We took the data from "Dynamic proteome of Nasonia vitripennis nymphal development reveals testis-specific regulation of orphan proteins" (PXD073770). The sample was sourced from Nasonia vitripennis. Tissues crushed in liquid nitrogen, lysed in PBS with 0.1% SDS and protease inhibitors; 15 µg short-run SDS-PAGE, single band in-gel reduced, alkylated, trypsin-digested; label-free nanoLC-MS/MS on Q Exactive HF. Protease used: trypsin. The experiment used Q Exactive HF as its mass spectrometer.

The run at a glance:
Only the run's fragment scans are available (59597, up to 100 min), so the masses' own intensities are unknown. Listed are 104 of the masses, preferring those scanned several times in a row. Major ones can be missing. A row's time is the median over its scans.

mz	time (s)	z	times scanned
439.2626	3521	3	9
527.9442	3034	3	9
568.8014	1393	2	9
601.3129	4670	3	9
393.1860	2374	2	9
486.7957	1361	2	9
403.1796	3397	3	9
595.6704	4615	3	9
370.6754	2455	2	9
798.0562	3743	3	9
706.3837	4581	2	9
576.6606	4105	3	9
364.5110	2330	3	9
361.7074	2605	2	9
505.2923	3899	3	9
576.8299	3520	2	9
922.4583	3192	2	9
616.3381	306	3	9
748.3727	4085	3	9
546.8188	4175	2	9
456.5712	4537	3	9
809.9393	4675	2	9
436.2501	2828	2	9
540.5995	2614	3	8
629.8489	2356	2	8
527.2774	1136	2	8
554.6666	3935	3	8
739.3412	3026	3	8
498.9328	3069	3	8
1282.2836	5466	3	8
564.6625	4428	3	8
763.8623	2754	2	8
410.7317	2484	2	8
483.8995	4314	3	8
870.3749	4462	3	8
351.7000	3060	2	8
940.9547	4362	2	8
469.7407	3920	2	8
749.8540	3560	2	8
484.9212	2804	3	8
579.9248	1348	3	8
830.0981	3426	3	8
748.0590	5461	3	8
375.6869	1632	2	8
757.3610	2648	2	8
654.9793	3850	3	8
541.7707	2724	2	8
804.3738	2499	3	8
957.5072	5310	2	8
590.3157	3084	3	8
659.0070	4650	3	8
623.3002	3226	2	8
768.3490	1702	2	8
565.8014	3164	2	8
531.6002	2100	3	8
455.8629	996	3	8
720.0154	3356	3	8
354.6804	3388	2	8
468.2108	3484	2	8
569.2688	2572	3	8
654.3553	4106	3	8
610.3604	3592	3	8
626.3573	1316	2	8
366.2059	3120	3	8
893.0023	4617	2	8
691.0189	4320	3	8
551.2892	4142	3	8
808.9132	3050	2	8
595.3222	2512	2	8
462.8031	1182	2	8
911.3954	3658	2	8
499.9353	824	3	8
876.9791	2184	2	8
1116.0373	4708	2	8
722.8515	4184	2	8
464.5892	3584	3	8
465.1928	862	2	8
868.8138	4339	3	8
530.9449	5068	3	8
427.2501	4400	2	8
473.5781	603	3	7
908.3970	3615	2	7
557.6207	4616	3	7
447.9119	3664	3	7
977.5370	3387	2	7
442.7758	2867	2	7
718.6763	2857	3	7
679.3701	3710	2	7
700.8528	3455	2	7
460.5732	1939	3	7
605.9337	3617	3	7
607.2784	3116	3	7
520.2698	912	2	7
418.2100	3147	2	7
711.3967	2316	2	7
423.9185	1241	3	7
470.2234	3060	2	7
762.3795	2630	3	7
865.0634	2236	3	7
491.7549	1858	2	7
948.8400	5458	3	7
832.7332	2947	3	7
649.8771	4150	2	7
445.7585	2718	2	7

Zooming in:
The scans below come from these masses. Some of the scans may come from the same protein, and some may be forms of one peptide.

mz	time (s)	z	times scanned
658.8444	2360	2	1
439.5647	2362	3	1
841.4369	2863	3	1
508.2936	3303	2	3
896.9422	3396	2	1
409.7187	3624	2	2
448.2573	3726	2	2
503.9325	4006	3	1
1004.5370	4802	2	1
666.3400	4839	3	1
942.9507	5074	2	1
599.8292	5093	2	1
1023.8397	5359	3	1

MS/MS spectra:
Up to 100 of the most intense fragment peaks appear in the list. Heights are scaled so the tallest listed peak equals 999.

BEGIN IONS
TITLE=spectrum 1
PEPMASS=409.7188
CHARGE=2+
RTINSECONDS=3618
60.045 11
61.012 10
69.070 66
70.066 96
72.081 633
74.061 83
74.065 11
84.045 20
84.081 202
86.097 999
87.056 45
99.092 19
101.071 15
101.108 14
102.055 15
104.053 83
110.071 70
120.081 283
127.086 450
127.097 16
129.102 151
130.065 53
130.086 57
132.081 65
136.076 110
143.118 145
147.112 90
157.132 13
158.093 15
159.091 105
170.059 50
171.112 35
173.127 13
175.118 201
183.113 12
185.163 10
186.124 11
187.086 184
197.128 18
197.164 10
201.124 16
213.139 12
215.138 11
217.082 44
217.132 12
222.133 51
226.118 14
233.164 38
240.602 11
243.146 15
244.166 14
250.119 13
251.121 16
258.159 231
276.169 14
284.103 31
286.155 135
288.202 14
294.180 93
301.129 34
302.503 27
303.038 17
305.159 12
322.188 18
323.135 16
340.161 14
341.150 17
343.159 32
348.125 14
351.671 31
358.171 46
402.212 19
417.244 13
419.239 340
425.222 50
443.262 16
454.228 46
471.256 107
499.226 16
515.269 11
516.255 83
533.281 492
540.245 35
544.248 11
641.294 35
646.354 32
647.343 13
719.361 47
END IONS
Identified fragments: y1 at 175.12, y2 at 288.20, y3 at 419.24, y5 at 533.28, b2 at 286.16, y1-NH3 at 158.09, y3-NH3 at 402.21, y5-NH3 at 516.26, a2 at 258.16, imm S at 60.05, imm L/I at 86.10, imm M at 104.05
Best hit: [Acetyl]-RSGGMLR, 85%

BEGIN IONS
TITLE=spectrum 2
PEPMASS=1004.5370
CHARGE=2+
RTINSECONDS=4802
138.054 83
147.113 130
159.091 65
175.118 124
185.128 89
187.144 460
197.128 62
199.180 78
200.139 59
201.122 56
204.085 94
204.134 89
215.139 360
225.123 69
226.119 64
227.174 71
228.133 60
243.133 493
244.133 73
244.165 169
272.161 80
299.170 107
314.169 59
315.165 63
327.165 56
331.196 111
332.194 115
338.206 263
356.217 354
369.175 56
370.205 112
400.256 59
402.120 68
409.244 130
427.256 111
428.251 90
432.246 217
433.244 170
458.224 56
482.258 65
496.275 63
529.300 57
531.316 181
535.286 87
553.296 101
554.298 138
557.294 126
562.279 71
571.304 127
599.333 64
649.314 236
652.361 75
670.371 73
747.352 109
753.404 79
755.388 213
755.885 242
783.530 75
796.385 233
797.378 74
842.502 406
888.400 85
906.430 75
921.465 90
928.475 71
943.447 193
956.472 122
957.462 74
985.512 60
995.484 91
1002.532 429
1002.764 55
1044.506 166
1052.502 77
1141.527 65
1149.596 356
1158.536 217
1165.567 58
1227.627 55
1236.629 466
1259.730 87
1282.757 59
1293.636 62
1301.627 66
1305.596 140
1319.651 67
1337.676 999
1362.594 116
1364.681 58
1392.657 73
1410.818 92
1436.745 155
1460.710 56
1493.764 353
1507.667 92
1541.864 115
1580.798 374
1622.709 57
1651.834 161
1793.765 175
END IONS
Identified fragments: y1 at 147.11, y2 at 244.17, y3 at 331.20, y4 at 432.25, y5 at 531.32, y8 at 842.50, y9 at 1002.53, y10 at 1149.60, y11 at 1236.63, y12 at 1337.68, y13 at 1436.75, y14 at 1493.76, y15 at 1580.80, y16 at 1651.83, b2 at 243.13, b3 at 356.22, b4 at 427.26, b6 at 571.30, b7 at 670.37, b11 at 1165.57, y3-NH3 at 314.17, y9-NH3 at 985.51, y12-H2O at 1319.65, b2-H2O at 225.12, b3-H2O at 338.21, b4-H2O at 409.24, b5-H2O at 496.28, b6-H2O at 553.30, b7-H2O at 652.36, b8-H2O at 753.40, a2 at 215.14, int LA at 185.13, int LL-CO at 199.18, int VT at 201.12, int LL at 227.17, int LAS at 272.16, int ASGV at 315.17, b6-H2O 13C at 554.30
Best hit: ELLASGVTSFC[Carbamidomethyl]PTLVTSPK as its M+1 isotope, 90%

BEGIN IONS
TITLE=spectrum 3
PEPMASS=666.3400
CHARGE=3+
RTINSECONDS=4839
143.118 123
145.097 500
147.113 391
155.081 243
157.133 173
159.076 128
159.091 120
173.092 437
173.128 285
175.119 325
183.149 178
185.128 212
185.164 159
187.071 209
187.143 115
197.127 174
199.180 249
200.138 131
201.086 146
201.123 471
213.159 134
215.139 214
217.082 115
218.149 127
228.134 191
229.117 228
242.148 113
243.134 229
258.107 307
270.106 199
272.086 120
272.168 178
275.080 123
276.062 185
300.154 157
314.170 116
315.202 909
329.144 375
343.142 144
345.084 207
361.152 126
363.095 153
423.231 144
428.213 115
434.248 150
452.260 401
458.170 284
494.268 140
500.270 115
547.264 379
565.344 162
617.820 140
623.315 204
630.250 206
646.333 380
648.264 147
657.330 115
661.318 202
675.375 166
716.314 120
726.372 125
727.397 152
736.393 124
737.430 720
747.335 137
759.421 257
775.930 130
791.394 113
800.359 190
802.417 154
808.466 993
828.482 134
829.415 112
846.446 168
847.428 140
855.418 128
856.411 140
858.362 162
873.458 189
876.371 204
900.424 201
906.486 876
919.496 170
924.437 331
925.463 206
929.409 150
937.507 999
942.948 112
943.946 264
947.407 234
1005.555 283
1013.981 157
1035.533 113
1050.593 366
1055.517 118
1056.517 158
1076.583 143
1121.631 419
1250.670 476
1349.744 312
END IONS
Identified fragments: y1 at 147.11, y2 at 218.15, y3 at 315.20, y4 at 452.26, y5 at 565.34, y7 at 737.43, y8 at 808.47, y9 at 937.51, y10 at 1050.59, y11 at 1121.63, y12 at 1250.67, y13 at 1349.74, y13++ at 675.38, b2 at 173.09, b6 at 648.26, b7 at 747.34, b8 at 876.37, b9 at 947.41, y2-H2O at 200.14, y2-NH3 at 201.12, y4-H2O at 434.25, y9-H2O at 919.50, y16-H2O++ at 846.45, b2-H2O at 155.08, b3-H2O at 270.11, b6-H2O at 630.25, b8-H2O at 858.36, b9-H2O at 929.41, a2 at 145.10, int AL-CO at 157.13, int AL at 185.13, int IV-CO at 185.16, int TL-CO at 187.14, int TL-H2O at 197.13, int EA at 201.09, int IV at 213.16, int TL at 215.14, int TD at 217.08, int VE at 229.12, int LE at 243.13, int DC[Carbamidomethyl] at 276.06, int VEA at 300.15, int EAL at 314.17, int C[Carbamidomethyl]SI-H2O at 343.14, int DC[Carbamidomethyl]S-H2O at 345.08, int C[Carbamidomethyl]SI at 361.15, int DC[Carbamidomethyl]S at 363.10, int ATLH at 423.23
Best hit: ATDC[Carbamidomethyl]SIVEALEAATLHPAK, 99%

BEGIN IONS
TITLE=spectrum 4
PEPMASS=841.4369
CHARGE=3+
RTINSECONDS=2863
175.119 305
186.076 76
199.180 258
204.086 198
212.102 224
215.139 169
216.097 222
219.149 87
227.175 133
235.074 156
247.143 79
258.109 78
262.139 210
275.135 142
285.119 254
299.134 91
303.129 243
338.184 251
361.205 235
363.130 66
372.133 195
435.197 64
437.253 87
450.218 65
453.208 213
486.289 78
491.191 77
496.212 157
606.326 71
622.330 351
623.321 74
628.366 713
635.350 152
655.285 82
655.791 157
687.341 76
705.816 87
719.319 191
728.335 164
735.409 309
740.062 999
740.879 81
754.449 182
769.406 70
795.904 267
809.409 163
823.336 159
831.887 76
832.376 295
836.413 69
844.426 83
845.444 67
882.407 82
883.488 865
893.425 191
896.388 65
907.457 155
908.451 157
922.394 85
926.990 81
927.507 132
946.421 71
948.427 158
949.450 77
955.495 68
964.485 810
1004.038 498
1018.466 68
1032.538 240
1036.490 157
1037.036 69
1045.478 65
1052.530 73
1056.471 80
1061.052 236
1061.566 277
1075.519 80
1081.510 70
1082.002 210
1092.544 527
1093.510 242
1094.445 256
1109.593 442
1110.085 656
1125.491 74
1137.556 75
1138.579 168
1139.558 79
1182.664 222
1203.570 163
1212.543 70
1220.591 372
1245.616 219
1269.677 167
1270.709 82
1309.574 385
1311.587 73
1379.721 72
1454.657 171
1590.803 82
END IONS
Identified fragments: y2 at 262.14, y3 at 361.21, y6 at 628.37, y8 at 844.43, y11 at 1182.66, y12 at 1269.68, y12++ at 635.35, y18++ at 883.49, y19++ at 926.99, y21++ at 1004.04, y22++ at 1032.54, y23++ at 1061.05, y24++ at 1109.59, b3 at 216.10, b4 at 303.13, y9-NH3 at 955.50, y23-NH3++ at 1052.53, b4-H2O at 285.12, b7-H2O at 496.21, a4 at 275.14, int PGG at 212.10, int GGSP at 299.13, int PGGPGS at 453.21, y24++ 13C at 1110.09
Best hit: TGGSPGGPGSPGSVGVSPIKTDPAVVDK as its M+2 isotope, 90%

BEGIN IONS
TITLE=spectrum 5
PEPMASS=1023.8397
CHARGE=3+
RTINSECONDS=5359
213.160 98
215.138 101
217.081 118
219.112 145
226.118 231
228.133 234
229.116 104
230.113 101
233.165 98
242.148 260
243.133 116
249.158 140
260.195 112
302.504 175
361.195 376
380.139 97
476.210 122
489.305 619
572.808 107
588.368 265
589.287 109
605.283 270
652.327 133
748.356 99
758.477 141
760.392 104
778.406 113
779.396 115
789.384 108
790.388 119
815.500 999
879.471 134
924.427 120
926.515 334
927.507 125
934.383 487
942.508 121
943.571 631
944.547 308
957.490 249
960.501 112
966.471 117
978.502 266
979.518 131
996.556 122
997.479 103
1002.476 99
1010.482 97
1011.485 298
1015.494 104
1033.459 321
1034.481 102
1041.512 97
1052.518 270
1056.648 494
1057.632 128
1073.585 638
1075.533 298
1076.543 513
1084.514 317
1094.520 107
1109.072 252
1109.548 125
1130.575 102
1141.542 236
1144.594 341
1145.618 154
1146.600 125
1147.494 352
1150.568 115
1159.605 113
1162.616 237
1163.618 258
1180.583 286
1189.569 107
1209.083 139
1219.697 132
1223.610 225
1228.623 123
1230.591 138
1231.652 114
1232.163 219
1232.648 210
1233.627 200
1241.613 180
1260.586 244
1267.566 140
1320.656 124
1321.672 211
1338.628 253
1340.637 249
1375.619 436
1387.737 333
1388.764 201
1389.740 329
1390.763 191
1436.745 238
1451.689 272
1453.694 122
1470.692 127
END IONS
Identified fragments: -
Best hit: no peptide assigned

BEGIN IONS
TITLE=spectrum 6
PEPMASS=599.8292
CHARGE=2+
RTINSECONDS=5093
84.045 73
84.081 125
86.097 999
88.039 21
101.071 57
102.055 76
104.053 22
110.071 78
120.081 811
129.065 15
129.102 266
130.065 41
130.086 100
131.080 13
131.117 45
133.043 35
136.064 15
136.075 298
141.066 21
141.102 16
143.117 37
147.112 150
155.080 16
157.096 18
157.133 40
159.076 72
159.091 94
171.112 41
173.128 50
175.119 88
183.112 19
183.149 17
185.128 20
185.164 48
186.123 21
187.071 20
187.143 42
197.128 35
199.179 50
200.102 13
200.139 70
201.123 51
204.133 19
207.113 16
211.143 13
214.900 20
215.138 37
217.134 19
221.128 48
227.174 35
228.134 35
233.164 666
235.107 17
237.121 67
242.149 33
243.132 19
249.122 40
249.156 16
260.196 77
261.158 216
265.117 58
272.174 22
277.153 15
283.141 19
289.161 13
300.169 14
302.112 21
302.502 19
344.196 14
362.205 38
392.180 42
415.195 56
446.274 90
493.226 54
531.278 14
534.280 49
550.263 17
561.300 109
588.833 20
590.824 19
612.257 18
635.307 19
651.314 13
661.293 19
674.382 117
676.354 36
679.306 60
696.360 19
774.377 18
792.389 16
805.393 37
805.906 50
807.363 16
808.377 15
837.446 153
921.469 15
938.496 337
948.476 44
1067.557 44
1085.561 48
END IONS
Identified fragments: y1 at 147.11, y2 at 260.20, y3 at 446.27, y4 at 561.30, y5 at 674.38, y6 at 837.45, y7 at 938.50, y8 at 1085.56, b2 at 261.16, b3 at 362.21, y1-H2O at 129.10, y1-NH3 at 130.09, y8-H2O at 1067.56, y8-H2O++ at 534.28, b3-H2O at 344.20, a2 at 233.16, parent-H2O++ at 590.82, int FT-CO at 221.13, int TY-CO at 237.12, int FT at 249.12, int TY at 265.12, int WI-CO at 272.17, int YL at 277.15, int WI at 300.17, int DW at 302.11, int YLD at 392.18, int LDW at 415.20, int TYLD at 493.23, imm K-NH3 at 84.08, imm L/I at 86.10, imm D at 88.04, imm F at 120.08, imm Y at 136.08, imm W at 159.09
Best hit: LFTYLDWIK, 99%

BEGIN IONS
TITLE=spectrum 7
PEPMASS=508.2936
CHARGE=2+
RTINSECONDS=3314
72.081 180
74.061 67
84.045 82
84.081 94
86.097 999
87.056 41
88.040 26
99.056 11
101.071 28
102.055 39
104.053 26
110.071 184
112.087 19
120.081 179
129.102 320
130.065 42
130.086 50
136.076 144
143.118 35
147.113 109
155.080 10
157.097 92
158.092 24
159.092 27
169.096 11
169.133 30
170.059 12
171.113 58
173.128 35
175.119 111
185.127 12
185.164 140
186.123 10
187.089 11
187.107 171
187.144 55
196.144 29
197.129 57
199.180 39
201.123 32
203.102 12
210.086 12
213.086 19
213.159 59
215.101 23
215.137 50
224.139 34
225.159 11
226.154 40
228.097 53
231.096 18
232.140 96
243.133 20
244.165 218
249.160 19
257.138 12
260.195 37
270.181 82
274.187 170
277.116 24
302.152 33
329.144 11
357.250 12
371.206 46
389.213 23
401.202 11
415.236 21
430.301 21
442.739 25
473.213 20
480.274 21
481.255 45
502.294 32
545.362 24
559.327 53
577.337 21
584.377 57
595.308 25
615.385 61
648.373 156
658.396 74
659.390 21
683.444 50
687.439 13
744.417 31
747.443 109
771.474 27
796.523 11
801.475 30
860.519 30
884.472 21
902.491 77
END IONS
Identified fragments: y1 at 175.12, y2 at 274.19, y3 at 389.21, y4 at 502.29, y5 at 615.39, y6 at 744.42, y8 at 902.49, b2 at 171.11, b4 at 401.20, y1-NH3 at 158.09, y3-H2O at 371.21, y8-H2O at 884.47, y8-H2O++ at 442.74, a2 at 143.12, a3 at 244.17, imm V at 72.08, imm T at 74.06, imm E-H2O at 84.05, imm L/I at 86.10, imm D at 88.04, imm E at 102.06, imm R-NH3 at 112.09
Best hit: IGTELIDVR, 99%
Probable second peptide in the scan: GVIVAM[Oxidation]GILK (2+, m/z 508.81): y1 at 147.11, b2 at 157.10, y2 at 260.20, b3 at 270.18, y4 at 430.30, y5 at 577.34, y6 at 648.37, y7 at 747.44

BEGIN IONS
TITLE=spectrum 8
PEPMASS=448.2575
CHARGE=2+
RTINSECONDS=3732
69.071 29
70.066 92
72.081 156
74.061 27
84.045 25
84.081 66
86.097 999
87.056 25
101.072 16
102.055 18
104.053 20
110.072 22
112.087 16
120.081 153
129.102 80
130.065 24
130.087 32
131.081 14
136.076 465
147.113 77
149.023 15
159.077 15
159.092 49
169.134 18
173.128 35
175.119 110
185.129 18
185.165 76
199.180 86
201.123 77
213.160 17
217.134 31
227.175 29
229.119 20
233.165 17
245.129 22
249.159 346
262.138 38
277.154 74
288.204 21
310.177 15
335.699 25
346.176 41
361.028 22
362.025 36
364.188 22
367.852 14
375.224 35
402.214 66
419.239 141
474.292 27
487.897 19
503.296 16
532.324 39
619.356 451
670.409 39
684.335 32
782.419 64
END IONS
Identified fragments: y1 at 175.12, y3 at 419.24, y4 at 532.32, y5 at 619.36, y6 at 782.42, b2 at 277.15, b3 at 364.19, y3-NH3 at 402.21, b3-H2O at 346.18, a2 at 249.16, int SL-CO at 173.13, int SL at 201.12, int PF-CO at 217.13, int PF at 245.13, imm P at 70.07, imm L/I at 86.10, imm R-NH3 at 112.09, imm F at 120.08, imm Y at 136.08
Best hit: IYSLPFR, 99%

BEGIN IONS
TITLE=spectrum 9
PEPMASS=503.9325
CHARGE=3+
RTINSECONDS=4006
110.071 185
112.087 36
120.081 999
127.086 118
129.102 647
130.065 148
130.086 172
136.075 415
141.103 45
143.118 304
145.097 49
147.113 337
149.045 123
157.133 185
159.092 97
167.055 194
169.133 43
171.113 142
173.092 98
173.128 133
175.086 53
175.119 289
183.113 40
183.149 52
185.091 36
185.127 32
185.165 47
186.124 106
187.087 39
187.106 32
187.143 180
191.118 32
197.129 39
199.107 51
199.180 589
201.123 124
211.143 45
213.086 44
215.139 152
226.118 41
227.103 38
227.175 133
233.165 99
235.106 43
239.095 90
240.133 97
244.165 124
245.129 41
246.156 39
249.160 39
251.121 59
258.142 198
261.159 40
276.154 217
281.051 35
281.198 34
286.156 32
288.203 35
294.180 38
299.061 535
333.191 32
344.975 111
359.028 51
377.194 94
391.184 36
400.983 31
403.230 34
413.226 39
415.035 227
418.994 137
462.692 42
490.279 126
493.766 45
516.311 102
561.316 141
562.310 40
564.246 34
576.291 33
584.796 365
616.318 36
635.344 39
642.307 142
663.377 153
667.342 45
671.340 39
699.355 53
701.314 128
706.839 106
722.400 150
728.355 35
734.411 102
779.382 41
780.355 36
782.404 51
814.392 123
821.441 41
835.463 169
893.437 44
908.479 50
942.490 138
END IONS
Identified fragments: y1 at 147.11, y2 at 276.15, y3 at 391.18, y5 at 701.31, y6 at 814.39, y7 at 942.49, y9++ at 584.80, y10++ at 642.31, b2 at 227.18, y1-H2O at 129.10, y1-NH3 at 130.09, y2-H2O at 258.14, y3-H2O++ at 187.09, a2 at 199.18, imm F at 120.08, imm Y at 136.08
Best hit: IIDPEKIFYDEK, 99%

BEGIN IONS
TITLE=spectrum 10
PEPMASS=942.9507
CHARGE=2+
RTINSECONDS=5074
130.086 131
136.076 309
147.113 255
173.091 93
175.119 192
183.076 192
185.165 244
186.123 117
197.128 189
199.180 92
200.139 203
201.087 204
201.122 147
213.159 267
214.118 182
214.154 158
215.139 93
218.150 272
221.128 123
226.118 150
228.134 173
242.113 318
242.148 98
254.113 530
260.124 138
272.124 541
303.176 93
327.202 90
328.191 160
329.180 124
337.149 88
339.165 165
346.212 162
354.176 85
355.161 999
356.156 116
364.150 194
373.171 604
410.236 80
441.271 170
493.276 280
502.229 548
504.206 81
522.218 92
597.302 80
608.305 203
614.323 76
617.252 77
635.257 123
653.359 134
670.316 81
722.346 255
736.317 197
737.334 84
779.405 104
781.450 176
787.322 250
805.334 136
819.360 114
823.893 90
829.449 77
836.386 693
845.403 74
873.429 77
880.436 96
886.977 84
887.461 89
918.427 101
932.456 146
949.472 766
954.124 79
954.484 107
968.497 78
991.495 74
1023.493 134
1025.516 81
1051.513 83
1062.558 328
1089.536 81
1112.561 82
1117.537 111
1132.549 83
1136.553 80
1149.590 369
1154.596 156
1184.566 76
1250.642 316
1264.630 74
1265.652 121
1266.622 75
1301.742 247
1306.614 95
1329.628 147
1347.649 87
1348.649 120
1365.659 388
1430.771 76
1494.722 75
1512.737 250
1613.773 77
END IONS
Identified fragments: y1 at 147.11, y2 at 218.15, y3 at 346.21, y4 at 493.28, y5 at 608.31, y6 at 722.35, y7 at 836.39, y8 at 949.47, y9 at 1062.56, y10 at 1149.59, y11 at 1250.64, y12 at 1365.66, y13 at 1512.74, y14 at 1613.77, b2 at 201.09, b3 at 272.12, b4 at 373.17, b7 at 736.32, y1-NH3 at 130.09, y2-H2O at 200.14, y2-NH3 at 201.12, y3-NH3 at 329.18, y7-NH3 at 819.36, y8-NH3 at 932.46, y10-NH3 at 1132.55, y12-H2O at 1347.65, y12-NH3 at 1348.65, y13-H2O at 1494.72, b2-H2O at 183.08, b3-H2O at 254.11, b4-H2O at 355.16, b5-H2O at 502.23, b6-H2O at 617.25, b8-H2O at 805.33, b9-H2O at 918.43, a2 at 173.09, int LN at 228.13, int SAT-H2O at 242.11, int SAT at 260.12, int TFD at 364.15
Best hit: [Acetyl]-ASATFDTSLLNNDFQAK, 99%

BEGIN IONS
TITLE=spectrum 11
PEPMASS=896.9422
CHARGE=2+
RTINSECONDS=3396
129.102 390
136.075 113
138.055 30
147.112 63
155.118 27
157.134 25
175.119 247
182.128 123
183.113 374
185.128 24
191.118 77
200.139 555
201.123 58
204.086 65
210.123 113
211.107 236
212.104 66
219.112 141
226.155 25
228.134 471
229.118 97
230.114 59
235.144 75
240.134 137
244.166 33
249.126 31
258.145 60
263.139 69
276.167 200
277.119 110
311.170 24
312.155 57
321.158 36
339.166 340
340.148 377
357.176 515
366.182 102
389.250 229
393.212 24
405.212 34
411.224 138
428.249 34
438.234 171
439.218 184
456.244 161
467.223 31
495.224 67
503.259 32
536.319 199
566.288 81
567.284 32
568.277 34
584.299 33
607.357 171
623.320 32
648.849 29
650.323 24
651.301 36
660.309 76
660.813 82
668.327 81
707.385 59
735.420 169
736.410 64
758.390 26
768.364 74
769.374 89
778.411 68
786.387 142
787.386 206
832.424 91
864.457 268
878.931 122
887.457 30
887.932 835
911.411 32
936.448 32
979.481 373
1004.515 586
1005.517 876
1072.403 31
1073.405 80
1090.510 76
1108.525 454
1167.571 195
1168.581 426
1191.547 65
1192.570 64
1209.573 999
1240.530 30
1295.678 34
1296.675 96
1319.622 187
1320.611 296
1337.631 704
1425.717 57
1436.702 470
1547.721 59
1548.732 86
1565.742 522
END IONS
Identified fragments: y1 at 175.12, y2 at 276.17, y3 at 389.25, y4 at 536.32, y5 at 607.36, y6 at 735.42, y7 at 864.46, y8 at 979.48, y9 at 1108.53, y10 at 1209.57, y11 at 1337.63, y12 at 1436.70, y13 at 1565.74, b2 at 228.13, b3 at 357.18, b4 at 456.24, b5 at 584.30, y9-H2O at 1090.51, y11-H2O at 1319.62, y11-NH3 at 1320.61, y11-H2O++ at 660.31, y13-H2O at 1547.72, b2-H2O at 210.12, b2-NH3 at 211.11, b3-H2O at 339.17, b3-NH3 at 340.15, b4-H2O at 438.23, b4-NH3 at 439.22, b5-H2O at 566.29, b6-NH3 at 668.33, b8-H2O at 911.41, b11-NH3 at 1240.53, a2 at 200.14, a4 at 428.25, parent-H2O++ at 887.93, int VE-CO at 201.12, int QT-H2O at 212.10, int VE at 229.12, int QT at 230.11, y11-H2O++ 13C at 660.81, y13-H2O 13C at 1548.73
Best hit: QVEVQTEDEQAFLTR, 99%
Probable second peptide in the scan: AFFEKYPEAGAGAIYR (2+, m/z 895.45): b2 at 219.11, b3 at 366.18, b4 at 495.22, b5 at 623.32, y7 at 707.39, y10 at 1004.52, y11 at 1167.57, y12 at 1295.68

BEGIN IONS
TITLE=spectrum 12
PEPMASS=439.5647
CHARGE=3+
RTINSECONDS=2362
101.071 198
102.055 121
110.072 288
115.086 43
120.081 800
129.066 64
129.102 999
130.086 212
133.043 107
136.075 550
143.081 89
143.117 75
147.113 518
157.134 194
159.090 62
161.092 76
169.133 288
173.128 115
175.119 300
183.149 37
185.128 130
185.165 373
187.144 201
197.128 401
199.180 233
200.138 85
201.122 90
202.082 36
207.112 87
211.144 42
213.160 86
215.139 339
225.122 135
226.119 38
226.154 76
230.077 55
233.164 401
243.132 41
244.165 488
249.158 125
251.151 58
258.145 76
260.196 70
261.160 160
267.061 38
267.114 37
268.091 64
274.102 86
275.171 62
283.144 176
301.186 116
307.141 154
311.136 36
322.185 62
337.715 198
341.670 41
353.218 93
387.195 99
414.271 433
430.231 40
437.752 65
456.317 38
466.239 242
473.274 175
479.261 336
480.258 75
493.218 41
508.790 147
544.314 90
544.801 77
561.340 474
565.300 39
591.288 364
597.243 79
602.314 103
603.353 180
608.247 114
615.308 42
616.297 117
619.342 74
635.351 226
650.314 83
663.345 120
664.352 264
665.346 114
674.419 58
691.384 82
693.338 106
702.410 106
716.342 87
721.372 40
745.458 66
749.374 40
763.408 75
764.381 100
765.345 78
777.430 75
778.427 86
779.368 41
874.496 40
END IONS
Identified fragments: y1 at 147.11, y6 at 745.46, y7 at 874.50, y7++ at 437.75, y8++ at 473.27, y9++ at 508.79, y10++ at 544.31, b2 at 230.08, y1-H2O at 129.10, y1-NH3 at 130.09, a2 at 202.08, imm E at 102.06
Best hit: NDAAAELDRITK, 90%

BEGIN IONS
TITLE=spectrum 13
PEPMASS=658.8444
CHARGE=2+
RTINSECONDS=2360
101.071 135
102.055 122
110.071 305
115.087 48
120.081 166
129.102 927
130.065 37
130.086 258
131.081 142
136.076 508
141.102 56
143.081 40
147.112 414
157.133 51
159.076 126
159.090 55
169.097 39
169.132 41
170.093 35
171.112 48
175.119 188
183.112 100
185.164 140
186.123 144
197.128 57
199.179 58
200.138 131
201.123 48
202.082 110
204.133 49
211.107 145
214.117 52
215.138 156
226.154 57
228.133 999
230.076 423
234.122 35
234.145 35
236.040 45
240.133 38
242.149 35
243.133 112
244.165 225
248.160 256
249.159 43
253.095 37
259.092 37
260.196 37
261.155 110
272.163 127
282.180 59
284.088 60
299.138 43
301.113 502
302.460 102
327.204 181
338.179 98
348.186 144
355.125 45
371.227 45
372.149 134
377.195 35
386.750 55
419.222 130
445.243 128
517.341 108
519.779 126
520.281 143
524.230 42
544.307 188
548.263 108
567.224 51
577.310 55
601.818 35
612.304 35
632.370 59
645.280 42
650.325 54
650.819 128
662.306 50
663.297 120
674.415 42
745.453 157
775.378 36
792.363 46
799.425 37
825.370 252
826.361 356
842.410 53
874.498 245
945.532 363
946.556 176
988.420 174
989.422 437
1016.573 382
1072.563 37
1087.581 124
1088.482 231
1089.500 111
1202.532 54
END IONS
Same neutral mass as scan 12, at another charge and at about the same time. The peaks in common include that scan's b2, y1, y6, y7 and y10++.
Identified fragments: y1 at 147.11, y2 at 248.16, y4 at 517.34, y5 at 632.37, y6 at 745.45, y7 at 874.50, y8 at 945.53, y9 at 1016.57, y10++ at 544.31, y11++ at 601.82, b2 at 230.08, b3 at 301.11, b4 at 372.15, y1-H2O at 129.10, y1-NH3 at 130.09, b3-NH3 at 284.09, b4-NH3 at 355.13, a2 at 202.08, parent-NH3++ at 650.33, int AAA at 214.12, imm E at 102.06
Best hit: NDAAAELDRITK, 99%

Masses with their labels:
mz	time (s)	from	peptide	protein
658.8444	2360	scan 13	NDAAAELDRITK	Dynein light intermediate chain (A0A7M7G874)
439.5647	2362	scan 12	NDAAAELDRITK	Dynein light intermediate chain (A0A7M7G874)
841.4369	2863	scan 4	TGGSPGGPGSPGSVGVSPIKTDPAVVDK as its M+2 isotope	Dynein light intermediate chain (A0A7M7G874)
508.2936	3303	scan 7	IGTELIDVR	Uncharacterized protein (A0A7M7G601)
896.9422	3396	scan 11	QVEVQTEDEQAFLTR	Dynein light intermediate chain (A0A7M7G874)
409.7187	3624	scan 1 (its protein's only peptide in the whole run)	[Acetyl]-RSGGMLR	Uncharacterized protein (A0A7M7GCD8) (rests on one peptide)
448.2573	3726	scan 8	IYSLPFR	Dynein light intermediate chain (A0A7M7G874)
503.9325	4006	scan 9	IIDPEKIFYDEK	N-acetylglucosamine-6-phosphate deacetylase (A0A7M7Q8L4)
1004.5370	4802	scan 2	ELLASGVTSFC[Carbamidomethyl]PTLVTSPK as its M+1 isotope	N-acetylglucosamine-6-phosphate deacetylase (A0A7M7Q8L4)
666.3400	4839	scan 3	ATDC[Carbamidomethyl]SIVEALEAATLHPAK	N-acetylglucosamine-6-phosphate deacetylase (A0A7M7Q8L4)
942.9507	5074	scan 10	[Acetyl]-ASATFDTSLLNNDFQAK	Dynein light intermediate chain (A0A7M7G874)
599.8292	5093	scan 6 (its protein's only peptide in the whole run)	LFTYLDWIK	Peptidase S1 domain-containing protein (A0A7M7IYP1) (rests on one peptide)
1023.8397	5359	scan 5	not assigned	-

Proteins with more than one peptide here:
- Scans 2, 3 and 9: 3 peptides of N-acetylglucosamine-6-phosphate deacetylase (A0A7M7Q8L4). These scans cover residues 35-46, 94-112 and 341-359 of its 409 residues.
- Scans 4, 8, 10, 11, 12 and 13: 5 peptides of Dynein light intermediate chain (100122511, A0A7M7G874). These scans cover residues 2-18, 290-296, 352-366, 428-455 and 460-471 of its 486 residues.